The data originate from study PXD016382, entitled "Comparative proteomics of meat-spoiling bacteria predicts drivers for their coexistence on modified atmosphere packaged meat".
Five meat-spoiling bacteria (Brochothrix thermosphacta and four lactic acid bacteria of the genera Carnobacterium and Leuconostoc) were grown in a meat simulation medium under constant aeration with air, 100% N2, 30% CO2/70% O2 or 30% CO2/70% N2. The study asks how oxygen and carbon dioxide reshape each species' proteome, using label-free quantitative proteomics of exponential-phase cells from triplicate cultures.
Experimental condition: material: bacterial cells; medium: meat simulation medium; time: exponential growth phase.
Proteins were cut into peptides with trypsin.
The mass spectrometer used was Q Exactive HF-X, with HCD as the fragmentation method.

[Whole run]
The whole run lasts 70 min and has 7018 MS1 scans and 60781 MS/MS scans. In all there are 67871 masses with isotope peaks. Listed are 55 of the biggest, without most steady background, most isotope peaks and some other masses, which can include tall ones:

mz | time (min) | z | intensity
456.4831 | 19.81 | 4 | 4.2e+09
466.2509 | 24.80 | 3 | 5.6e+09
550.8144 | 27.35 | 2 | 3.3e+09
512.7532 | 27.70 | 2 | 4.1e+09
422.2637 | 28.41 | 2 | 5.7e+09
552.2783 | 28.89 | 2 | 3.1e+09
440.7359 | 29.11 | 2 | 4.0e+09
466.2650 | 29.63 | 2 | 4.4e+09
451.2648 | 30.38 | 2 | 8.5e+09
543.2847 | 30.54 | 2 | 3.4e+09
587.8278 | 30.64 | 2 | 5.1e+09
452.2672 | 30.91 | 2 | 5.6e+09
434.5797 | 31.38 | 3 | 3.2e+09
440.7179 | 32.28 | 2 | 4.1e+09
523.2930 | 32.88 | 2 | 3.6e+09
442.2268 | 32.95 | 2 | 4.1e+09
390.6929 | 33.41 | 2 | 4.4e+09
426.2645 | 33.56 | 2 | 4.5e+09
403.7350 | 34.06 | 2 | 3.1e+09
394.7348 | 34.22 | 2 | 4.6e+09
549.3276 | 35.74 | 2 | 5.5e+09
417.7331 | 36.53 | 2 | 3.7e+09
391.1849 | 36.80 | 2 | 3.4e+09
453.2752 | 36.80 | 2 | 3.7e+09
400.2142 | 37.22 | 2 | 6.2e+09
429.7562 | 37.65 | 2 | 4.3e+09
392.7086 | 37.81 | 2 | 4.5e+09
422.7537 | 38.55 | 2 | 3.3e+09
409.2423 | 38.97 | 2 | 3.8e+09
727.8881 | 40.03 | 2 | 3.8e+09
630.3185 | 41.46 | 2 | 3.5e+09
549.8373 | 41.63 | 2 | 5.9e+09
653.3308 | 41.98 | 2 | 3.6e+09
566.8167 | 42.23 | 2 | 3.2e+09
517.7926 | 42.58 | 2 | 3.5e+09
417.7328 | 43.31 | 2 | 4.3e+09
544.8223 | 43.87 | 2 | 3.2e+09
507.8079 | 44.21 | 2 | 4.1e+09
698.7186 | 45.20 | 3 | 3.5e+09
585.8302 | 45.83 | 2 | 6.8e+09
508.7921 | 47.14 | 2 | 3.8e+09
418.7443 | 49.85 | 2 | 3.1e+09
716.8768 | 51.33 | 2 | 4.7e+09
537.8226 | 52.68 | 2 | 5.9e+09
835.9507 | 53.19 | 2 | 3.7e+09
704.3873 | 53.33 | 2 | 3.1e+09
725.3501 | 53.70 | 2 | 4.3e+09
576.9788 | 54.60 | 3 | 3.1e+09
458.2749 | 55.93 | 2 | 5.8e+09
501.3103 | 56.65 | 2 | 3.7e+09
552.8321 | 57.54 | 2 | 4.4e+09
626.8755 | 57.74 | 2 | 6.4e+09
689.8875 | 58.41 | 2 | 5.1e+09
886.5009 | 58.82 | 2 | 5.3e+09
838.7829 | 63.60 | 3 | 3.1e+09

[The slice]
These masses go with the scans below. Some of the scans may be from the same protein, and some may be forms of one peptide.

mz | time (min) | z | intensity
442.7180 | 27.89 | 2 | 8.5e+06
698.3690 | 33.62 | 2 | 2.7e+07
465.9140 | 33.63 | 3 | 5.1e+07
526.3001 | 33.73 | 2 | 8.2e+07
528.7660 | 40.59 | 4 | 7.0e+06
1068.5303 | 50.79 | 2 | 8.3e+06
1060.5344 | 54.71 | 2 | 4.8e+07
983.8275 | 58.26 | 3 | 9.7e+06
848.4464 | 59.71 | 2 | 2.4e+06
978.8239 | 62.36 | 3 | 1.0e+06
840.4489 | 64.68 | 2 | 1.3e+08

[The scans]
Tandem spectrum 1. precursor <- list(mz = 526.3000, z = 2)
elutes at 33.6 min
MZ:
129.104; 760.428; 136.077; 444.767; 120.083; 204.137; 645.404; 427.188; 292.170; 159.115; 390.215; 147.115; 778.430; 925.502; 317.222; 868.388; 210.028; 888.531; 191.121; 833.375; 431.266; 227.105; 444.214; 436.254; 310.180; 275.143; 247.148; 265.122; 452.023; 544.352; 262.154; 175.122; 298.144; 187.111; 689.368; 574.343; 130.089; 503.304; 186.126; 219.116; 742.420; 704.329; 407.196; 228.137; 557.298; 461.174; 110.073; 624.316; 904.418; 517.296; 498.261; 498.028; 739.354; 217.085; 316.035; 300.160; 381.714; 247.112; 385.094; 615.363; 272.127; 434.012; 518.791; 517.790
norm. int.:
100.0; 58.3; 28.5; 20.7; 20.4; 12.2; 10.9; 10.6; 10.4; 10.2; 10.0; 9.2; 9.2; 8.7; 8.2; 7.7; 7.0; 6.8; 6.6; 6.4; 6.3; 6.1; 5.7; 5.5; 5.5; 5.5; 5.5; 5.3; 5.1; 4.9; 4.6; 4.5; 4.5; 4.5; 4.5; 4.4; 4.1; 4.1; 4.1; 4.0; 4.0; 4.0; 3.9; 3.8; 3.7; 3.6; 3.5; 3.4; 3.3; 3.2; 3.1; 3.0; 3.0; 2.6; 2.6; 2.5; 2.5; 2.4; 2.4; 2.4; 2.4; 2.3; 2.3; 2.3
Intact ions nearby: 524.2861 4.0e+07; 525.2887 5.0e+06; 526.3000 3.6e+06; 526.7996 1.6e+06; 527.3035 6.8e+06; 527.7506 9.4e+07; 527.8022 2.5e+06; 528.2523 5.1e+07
Ranked matches: {"YKDTLNLGK": 0.99}
Annotated peaks: 129.104: y1-H2O | 760.428: y7 | 136.077: imm. Y | 444.767: y8^2+ | 204.137: y2 | 645.404: y6 | 292.170: b2 | 147.115: y1 | 317.222: y3 | 888.531: y8 | 431.266: y4 | 444.214: internal DTLN | 436.254: y8-NH3^2+ | 275.143: b2-NH3 | 544.352: y5 | 187.111: y2-NH3 | 130.089: y1-NH3 | 186.126: y2-H2O | 742.420: y7-H2O | 407.196: b3 | 517.296: prec-H2O^2+ | 517.790: prec-NH3^2+
Probable co-eluting peptide: EYADAIGASR, 2+, precursor 526.76. Ions: 175.122: y1 | 262.154: y2 | 390.215: y4 | 503.304: y5 | 574.343: y6 | 689.368: y7

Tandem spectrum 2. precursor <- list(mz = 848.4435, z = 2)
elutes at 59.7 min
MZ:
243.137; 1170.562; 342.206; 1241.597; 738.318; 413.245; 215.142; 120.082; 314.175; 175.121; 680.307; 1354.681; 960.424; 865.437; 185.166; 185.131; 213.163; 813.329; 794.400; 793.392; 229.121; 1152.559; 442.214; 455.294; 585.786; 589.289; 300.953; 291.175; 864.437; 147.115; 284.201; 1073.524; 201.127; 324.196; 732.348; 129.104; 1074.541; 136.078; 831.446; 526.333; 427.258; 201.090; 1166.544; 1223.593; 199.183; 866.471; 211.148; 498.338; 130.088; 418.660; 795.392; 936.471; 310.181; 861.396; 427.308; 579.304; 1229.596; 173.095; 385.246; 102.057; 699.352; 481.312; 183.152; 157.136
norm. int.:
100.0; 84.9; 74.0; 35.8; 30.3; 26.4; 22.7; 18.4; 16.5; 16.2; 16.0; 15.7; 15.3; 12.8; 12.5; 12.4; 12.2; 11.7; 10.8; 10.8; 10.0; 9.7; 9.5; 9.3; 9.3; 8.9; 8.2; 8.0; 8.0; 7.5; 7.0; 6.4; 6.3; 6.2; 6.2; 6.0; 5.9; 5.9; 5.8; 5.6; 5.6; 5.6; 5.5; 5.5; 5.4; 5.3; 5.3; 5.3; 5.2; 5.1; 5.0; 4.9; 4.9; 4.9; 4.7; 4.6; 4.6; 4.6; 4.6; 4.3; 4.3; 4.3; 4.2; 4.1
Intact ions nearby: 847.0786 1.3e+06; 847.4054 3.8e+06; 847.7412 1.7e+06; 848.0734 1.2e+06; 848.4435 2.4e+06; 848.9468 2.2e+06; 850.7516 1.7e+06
Ranked matches: {"LEVIAPLFGW[Oxidation]DEYK": 0.70}
Annotated peaks: 243.137: b2 | 1170.562: y9 | 342.206: b3 | 1241.597: y10 | 738.318: y5-H2O | 413.245: internal EVIA | 215.142: a2 | 120.082: imm. F | 1354.681: y11 | 960.424: y7 | 185.166: internal VI-CO | 185.131: internal IA | 213.163: internal VI | 229.121: internal EV | 1152.559: y9-H2O | 455.294: b4 | 585.786: y9^2+ | 147.115: y1 | 284.201: internal VIA | 201.127: internal EV-CO | 324.196: b3-H2O | 732.348: internal PLFGW[Oxidation]D | 129.104: y1-H2O | 136.078: imm. Y | 526.333: b5 | 1223.593: y10-H2O | 211.148: internal PL | 498.338: a5 | 130.088: y1-NH3 | 310.181: y2 | 102.057: imm. E | 183.152: internal PL-CO | 157.136: internal IA-CO

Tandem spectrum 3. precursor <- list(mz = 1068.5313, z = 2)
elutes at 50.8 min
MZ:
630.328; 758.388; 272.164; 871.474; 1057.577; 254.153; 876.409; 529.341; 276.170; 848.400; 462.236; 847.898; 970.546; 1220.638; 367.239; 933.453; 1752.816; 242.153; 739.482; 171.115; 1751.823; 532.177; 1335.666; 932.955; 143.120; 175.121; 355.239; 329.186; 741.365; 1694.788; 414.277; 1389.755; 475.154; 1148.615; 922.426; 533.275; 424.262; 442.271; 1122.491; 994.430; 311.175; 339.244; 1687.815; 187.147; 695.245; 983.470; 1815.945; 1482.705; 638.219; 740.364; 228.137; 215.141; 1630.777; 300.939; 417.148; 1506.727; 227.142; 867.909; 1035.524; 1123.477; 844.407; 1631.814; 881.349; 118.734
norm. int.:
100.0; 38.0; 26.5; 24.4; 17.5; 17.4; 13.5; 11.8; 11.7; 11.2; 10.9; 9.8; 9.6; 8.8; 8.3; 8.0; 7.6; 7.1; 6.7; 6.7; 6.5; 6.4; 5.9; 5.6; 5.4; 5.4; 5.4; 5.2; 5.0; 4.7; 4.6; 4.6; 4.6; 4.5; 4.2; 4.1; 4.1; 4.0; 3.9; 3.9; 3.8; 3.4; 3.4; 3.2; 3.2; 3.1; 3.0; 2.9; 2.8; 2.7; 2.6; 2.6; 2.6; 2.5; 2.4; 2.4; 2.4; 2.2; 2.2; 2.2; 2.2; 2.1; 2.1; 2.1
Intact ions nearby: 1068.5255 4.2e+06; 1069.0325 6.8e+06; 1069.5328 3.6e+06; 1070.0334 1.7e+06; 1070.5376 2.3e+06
Ranked matches: {"GITLGPDM[Oxidation]DYSVIQPAGETR": 0.99}
Annotated peaks: 630.328: y6 | 758.388: y7 | 272.164: b3 | 871.474: y8 | 1057.577: y10 | 254.153: b3-H2O | 876.409: y16^2+ | 276.170: y2 | 848.400: y15^2+ isotope | 462.236: y4 | 847.898: y15^2+ | 970.546: y9 | 1220.638: y11 | 367.239: b4-H2O | 933.453: y17^2+ isotope | 1752.816: y16 isotope | 242.153: internal IQ | 171.115: b2 | 1751.823: y16 | 1335.666: y12 | 932.955: y17^2+ | 143.120: a2 | 175.121: y1 | 741.365: y7-NH3 | 1694.788: y15 | 414.277: a5 | 475.154: internal PDM[Oxidation]D | 533.275: y5 | 424.262: b5-H2O | 442.271: b5 | 1687.815: y16-CH4SO | 187.147: internal IT-CO | 983.470: y18^2+ | 1482.705: y13 | 638.219: internal PDM[Oxidation]DY | 215.141: internal IT | 417.148: internal GPDM[Oxidation] | 1506.727: b14 | 844.407: y16-CH4SO^2+

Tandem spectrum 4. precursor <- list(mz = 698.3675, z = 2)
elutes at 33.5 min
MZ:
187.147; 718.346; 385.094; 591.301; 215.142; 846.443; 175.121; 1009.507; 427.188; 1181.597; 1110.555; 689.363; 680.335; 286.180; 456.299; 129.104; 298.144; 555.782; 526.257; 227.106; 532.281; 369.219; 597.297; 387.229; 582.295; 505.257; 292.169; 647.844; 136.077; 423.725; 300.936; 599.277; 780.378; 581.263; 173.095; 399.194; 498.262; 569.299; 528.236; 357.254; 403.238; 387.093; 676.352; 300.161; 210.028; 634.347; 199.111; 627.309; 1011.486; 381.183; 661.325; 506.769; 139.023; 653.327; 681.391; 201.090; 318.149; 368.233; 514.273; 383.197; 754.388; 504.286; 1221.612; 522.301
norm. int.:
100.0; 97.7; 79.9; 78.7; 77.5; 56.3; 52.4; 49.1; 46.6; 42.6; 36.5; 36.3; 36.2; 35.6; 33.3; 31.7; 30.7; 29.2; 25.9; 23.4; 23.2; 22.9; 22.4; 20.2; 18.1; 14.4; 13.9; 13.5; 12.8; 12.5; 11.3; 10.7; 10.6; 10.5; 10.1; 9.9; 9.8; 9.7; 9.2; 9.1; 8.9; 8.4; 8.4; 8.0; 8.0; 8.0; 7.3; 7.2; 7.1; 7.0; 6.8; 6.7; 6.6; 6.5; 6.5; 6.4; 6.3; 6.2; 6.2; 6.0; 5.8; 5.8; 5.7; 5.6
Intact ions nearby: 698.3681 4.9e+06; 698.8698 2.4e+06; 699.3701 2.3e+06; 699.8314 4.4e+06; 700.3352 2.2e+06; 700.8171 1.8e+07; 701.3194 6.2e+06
Ranked matches: {"TLATYKGEELDR": 0.99}
Annotated peaks: 187.147: a2 | 718.346: y6 | 591.301: y10^2+ | 215.142: b2 | 846.443: y7 | 175.121: y1 | 1009.507: y8 | 1181.597: y10 | 1110.555: y9 | 689.363: prec-H2O^2+ | 286.180: b3 | 555.782: y9^2+ | 532.281: y4 | 369.219: b4-H2O | 387.229: b4 | 582.295: y10-H2O^2+ | 505.257: y8^2+ | 292.169: internal YK | 647.844: y11^2+ | 136.077: imm. Y | 423.725: y7^2+ | 173.095: internal AT | 403.238: y3 | 661.325: y5 | 514.273: y4-H2O | 1221.612: b11

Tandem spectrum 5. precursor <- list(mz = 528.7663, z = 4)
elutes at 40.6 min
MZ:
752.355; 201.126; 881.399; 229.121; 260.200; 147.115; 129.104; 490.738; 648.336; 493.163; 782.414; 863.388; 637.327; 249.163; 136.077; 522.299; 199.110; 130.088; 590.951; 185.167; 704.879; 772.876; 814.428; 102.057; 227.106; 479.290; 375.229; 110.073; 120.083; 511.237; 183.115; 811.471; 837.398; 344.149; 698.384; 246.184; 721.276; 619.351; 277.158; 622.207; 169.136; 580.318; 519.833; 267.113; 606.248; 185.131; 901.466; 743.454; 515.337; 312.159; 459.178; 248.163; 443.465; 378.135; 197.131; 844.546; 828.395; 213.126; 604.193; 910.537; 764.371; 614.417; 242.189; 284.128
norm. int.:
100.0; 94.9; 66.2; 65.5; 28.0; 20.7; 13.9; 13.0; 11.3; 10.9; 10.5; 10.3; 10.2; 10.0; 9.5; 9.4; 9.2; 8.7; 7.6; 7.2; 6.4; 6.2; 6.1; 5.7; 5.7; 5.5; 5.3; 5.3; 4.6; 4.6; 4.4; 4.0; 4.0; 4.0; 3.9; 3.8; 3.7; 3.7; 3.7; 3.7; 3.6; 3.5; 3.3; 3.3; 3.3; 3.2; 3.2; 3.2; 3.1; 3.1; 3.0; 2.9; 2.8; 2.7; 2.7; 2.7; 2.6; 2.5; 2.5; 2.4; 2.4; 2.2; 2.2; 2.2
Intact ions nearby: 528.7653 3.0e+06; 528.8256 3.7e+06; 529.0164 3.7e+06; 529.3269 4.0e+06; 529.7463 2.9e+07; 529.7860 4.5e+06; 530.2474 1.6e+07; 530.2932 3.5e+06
Ranked matches: {"DLLPEGYTNAHSPHGQFTK": 0.99}
Annotated peaks: 201.126: a2 | 229.121: b2 | 147.115: y1 | 129.104: y1-H2O | 136.077: imm. Y | 130.088: y1-NH3 | 590.951: y16^3+ | 772.876: y14^2+ | 814.428: y7 | 102.057: imm. E | 110.073: imm. H | 120.083: imm. F | 837.398: y15^2+ | 580.318: y5 | 901.466: y8 | 248.163: y2 | 443.465: y16^4+ | 828.395: y15-H2O^2+ | 764.371: y14-NH3^2+ | 284.128: internal PEG

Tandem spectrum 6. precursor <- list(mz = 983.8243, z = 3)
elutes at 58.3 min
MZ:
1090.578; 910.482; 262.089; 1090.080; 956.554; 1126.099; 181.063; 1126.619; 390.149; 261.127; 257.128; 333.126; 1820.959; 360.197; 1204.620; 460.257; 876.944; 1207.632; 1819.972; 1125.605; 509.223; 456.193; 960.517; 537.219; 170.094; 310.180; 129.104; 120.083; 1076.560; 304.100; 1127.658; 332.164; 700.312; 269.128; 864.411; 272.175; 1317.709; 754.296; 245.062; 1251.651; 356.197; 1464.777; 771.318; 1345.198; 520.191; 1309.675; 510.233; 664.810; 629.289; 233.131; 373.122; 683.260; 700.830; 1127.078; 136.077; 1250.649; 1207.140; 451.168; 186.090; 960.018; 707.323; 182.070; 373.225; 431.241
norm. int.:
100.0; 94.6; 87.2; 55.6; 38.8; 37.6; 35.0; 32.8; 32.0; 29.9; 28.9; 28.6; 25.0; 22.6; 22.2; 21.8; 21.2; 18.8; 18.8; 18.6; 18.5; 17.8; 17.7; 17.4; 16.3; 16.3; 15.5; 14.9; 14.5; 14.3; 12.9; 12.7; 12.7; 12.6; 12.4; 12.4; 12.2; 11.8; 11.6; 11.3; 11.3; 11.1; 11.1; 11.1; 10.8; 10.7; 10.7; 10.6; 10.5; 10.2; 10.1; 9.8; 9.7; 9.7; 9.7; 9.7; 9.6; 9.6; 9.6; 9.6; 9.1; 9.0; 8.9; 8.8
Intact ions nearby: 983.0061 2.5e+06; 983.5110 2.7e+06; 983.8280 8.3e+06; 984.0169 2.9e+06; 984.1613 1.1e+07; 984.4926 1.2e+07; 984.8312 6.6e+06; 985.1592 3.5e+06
Ranked matches: {"NM[Oxidation]AGFYAPYVPGWDTHGLPIEQQLTK": 0.90}
Annotated peaks: 1090.578: y19^2+ isotope | 910.482: y16^2+ | 262.089: b2 | 1090.080: y19^2+ | 956.554: y8 | 1126.099: y20^2+ isotope | 390.149: b4 | 333.126: b3 | 360.197: internal PYV | 1819.972: y16 | 1125.605: y20^2+ | 509.223: a5 | 456.193: internal PGWD | 960.517: y17^2+ isotope | 537.219: b5 | 129.104: y1-H2O | 120.083: imm. F | 332.164: internal YAP | 269.128: b3-CH4SO | 754.296: b7-NH3 | 245.062: b2-NH3 | 771.318: b7 | 520.191: b5-NH3 | 373.122: b4-NH3 | 683.260: b6-NH3 | 136.077: imm. Y | 960.018: y17^2+ | 707.323: b7-CH4SO
Probable co-eluting peptide: ANAVFFIQNNGFAISTPR, 2+, precursor 984.02. Ions: 186.090: b2 | 257.128: b3 | 272.175: y2 | 356.197: b4 | 373.225: y3 | 460.257: y4 | 1076.560: y10 | 1204.620: y11 | 1317.709: y12 | 1464.777: y13

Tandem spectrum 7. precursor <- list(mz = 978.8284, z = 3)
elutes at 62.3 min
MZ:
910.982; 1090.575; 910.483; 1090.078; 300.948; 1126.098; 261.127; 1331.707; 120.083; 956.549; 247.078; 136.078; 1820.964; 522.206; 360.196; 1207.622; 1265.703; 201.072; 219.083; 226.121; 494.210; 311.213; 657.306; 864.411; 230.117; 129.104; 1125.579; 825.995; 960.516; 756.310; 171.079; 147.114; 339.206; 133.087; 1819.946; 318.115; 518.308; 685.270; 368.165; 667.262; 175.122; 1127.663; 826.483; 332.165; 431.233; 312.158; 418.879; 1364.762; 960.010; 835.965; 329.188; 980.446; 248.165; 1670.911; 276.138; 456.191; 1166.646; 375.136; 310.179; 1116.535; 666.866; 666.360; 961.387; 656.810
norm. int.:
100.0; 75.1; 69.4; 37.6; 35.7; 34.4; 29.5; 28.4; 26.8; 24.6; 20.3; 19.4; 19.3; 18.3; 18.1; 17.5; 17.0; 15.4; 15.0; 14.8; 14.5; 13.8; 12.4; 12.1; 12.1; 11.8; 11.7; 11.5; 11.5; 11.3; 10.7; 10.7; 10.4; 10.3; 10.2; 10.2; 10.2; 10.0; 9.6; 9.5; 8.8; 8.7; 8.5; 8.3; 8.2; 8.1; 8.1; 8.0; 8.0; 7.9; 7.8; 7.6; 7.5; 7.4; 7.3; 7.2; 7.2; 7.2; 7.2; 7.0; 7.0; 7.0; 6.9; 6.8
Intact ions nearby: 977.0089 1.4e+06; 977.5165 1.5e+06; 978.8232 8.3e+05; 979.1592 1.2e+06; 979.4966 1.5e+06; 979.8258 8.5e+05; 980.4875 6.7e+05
Against scan 6, the neutral mass is about 14.99 Da lighter. Shared peaks include that scan's y8, y16, y16^2+, y17^2+ and y19^2+.
Ranked matches: {"N[Deamidated]MAGFYAPYVPGWDTHGLPIEQQLTK": 0.90}
Annotated peaks: 910.982: y16^2+ isotope | 1090.575: y19^2+ isotope | 910.483: y16^2+ | 1090.078: y19^2+ | 120.083: imm. F | 956.549: y8 | 247.078: b2 | 136.078: imm. Y | 1820.964: y16 isotope | 522.206: b5 | 360.196: internal PYV | 219.083: a2 | 494.210: a5 | 129.104: y1-H2O | 1125.579: y20^2+ | 960.516: y17^2+ isotope | 756.310: b7 | 147.114: y1 | 1819.946: y16 | 318.115: b3 | 685.270: b6 | 368.165: internal GFY | 667.262: b6-H2O | 332.165: internal YAP | 431.233: internal APYV | 1364.762: y12 | 960.010: y17^2+ | 248.165: y2 | 276.138: internal AGF | 456.191: internal PGWD | 375.136: b4

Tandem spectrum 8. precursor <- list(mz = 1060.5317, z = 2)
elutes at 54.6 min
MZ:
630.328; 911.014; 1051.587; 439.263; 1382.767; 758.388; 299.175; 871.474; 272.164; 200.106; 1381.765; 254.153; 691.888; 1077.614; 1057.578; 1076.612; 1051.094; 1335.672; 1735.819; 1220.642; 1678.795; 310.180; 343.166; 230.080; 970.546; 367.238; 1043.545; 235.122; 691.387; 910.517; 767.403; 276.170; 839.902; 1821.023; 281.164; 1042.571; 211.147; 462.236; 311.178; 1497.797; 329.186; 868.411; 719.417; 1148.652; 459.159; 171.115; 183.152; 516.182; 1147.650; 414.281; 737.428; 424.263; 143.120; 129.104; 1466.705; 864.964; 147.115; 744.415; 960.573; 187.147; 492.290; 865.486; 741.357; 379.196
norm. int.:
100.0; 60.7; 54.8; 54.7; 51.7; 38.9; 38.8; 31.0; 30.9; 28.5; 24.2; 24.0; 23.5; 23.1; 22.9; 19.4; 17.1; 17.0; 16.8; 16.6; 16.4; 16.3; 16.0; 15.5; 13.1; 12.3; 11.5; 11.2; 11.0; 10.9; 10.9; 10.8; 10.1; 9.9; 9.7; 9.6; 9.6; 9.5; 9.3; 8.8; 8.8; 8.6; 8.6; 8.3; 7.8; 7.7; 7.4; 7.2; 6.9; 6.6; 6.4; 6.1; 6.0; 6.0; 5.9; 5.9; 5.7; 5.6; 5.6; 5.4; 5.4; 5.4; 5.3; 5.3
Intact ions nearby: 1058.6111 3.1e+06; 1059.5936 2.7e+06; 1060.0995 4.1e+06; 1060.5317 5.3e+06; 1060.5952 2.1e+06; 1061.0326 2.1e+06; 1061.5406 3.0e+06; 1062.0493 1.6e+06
Relative to scan 3, the neutral mass is about 16.00 Da lighter. Recurring here: that scan's y4, y6, y7, y8, y9, y10, y11 and y12. Shifted by that mass, divided by the ion's charge: that scan's y13 to 1466.705, y15 to 1678.795, y15^2+ to 839.902, y16 to 1735.819, y16^2+ to 868.411.
Ranked matches: {"GITLGPDMDYSVIQPAGETR": 0.99}
Annotated peaks: 630.328: y6 | 758.388: y7 | 871.474: y8 | 272.164: b3 | 254.153: b3-H2O | 1057.578: y10 | 1335.672: y12 | 1735.819: y16 | 1220.642: y11 | 1678.795: y15 | 970.546: y9 | 367.238: b4-H2O | 276.170: y2 | 839.902: y15^2+ | 462.236: y4 | 868.411: y16^2+ | 459.159: internal PDMD | 171.115: b2 | 424.263: b5-H2O | 143.120: a2 | 1466.705: y13 | 741.357: y7-NH3
Probable co-eluting peptide: QAVPLLDPHAPLVGTGIEYK, 2+, precursor 1059.60. Ions: 147.115: y1 | 200.106: b2 | 299.175: b3 | 310.180: y2 | 737.428: b7 | 767.403: y7 | 1076.612: y10 | 1147.650: y11 | 1381.765: y13

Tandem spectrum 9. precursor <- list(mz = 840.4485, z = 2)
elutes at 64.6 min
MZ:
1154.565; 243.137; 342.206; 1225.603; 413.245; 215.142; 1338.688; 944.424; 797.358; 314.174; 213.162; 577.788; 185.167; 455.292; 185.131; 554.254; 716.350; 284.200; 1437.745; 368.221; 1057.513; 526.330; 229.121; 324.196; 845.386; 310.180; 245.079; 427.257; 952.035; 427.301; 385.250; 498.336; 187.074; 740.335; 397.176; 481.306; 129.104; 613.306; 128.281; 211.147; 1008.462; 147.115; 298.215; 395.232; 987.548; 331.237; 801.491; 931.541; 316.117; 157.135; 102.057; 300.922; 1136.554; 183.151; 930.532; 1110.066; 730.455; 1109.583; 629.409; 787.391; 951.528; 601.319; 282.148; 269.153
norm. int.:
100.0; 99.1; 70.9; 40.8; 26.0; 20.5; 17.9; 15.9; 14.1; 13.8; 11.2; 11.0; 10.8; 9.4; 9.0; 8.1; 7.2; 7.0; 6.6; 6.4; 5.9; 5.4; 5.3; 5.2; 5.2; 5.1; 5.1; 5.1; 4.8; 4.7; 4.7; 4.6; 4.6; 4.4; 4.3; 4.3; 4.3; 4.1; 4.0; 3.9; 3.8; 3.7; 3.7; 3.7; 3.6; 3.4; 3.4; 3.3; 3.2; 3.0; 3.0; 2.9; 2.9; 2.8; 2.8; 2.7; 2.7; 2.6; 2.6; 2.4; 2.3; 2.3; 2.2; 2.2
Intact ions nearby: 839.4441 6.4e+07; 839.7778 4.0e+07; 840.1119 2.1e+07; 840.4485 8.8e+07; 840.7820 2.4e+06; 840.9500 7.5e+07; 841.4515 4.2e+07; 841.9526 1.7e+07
Ranked matches: {"LEVIAPLFGWDEYK": 0.99}
Annotated peaks: 1154.565: y9 | 243.137: b2 | 342.206: b3 | 1225.603: y10 | 413.245: internal EVIA | 215.142: a2 | 1338.688: y11 | 944.424: y7 | 797.358: y6 | 213.162: internal VI | 577.788: y9^2+ | 185.167: internal VI-CO | 455.292: b4 | 185.131: internal IA | 554.254: y4 | 716.350: internal PLFGWD | 284.200: internal VIA | 1057.513: y8 | 526.330: b5 | 229.121: internal EV | 324.196: b3-H2O | 310.180: y2 | 245.079: internal DE | 498.336: a5 | 740.335: y5 | 129.104: y1-H2O | 613.306: y10^2+ | 211.147: internal PL | 147.115: y1 | 157.135: internal IA-CO | 102.057: imm. E | 1136.554: y9-H2O | 183.151: internal PL-CO | 601.319: internal PLFGW

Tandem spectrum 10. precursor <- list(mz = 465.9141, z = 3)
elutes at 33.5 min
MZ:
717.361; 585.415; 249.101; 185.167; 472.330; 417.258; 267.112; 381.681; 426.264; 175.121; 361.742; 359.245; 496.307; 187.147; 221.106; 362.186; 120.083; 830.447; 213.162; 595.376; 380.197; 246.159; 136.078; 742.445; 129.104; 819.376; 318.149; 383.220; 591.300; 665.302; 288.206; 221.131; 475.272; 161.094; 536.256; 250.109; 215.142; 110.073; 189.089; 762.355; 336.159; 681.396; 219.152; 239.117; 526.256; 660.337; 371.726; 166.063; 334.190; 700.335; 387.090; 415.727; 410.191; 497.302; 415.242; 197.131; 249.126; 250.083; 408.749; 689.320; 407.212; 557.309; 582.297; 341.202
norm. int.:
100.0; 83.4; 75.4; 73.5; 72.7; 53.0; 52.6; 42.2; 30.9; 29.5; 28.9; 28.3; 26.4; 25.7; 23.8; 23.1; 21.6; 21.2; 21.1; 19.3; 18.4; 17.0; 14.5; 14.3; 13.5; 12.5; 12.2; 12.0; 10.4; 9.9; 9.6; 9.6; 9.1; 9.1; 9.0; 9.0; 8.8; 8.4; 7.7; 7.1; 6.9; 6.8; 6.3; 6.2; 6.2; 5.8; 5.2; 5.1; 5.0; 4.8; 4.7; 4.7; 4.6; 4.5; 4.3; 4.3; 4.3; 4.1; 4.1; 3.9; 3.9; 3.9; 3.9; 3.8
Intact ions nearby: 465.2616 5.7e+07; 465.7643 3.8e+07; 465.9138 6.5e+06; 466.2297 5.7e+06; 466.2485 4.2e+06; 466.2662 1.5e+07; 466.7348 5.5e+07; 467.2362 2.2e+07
The same neutral mass as scan 4, in a different charge state and at about the same time. Shared peaks include scan 4's b2, y1 and y10^2+.
Ranked matches: {"TLATYKGEELDR": 0.60}
Annotated peaks: 175.121: y1 | 187.147: a2 | 136.078: imm. Y | 591.300: y10^2+ | 215.142: b2 | 700.335: y6-H2O | 197.131: b2-H2O | 582.297: y10-H2O^2+

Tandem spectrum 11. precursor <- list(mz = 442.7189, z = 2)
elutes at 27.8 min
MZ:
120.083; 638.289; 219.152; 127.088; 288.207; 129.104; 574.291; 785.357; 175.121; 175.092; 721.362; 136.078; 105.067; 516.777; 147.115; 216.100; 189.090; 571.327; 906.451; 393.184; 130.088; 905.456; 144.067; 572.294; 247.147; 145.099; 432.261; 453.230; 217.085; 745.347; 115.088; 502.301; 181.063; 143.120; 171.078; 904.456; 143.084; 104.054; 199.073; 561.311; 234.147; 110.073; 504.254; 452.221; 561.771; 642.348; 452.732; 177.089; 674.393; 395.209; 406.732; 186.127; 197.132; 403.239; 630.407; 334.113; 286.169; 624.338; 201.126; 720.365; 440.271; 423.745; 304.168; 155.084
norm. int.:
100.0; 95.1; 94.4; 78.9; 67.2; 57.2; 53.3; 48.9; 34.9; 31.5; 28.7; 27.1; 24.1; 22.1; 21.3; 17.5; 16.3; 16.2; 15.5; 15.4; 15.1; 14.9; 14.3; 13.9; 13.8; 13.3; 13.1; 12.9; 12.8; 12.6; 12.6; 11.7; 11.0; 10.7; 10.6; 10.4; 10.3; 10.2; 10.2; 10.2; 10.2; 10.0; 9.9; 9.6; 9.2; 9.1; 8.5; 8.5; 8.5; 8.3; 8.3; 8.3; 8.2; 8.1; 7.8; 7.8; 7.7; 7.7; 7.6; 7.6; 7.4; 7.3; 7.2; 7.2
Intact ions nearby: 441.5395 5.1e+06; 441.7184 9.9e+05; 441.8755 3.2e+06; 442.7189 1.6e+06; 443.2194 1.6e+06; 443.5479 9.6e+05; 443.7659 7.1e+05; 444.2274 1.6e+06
Ranked matches: {"VFGEM[Oxidation]ASK": 0.99}
Annotated peaks: 120.083: imm. F | 638.289: y6 | 219.152: a2 | 129.104: y1-H2O | 574.291: y6-CH4SO | 785.357: y7 | 721.362: y7-CH4SO | 147.115: y1 | 393.184: y7^2+ | 130.088: y1-NH3 | 247.147: b2 | 104.054: imm. M | 234.147: y2 | 452.221: y4 | 334.113: internal GEM[Oxidation] | 304.168: b3

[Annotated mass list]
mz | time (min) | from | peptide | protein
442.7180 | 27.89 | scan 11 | VFGEM[Oxidation]ASK | ileS
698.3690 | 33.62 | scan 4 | TLATYKGEELDR | ileS
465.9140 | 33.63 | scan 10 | TLATYKGEELDR (uncertain) | ileS, if the peptide is right
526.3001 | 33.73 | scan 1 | YKDTLNLGK | ileS
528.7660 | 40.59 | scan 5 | DLLPEGYTNAHSPHGQFTK | a variant or close relative of ileS
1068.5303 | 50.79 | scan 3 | GITLGPDM[Oxidation]DYSVIQPAGETR | ileS
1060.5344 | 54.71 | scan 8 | GITLGPDMDYSVIQPAGETR | ileS
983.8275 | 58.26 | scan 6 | NM[Oxidation]AGFYAPYVPGWDTHGLPIEQQLTK | ileS
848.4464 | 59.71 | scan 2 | LEVIAPLFGW[Oxidation]DEYK (uncertain) | ileS, if the peptide is right
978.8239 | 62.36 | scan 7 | N[Deamidated]MAGFYAPYVPGWDTHGLPIEQQLTK | ileS
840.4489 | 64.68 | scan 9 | LEVIAPLFGWDEYK | ileS

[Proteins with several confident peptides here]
- Scans 1, 3, 4, 5, 6, 7, 8, 9 and 11: 7 peptides of Isoleucine--tRNA ligase (ileS, A0AB35FYW9) or of its close relatives. Scans 2 and 10 may belong here too.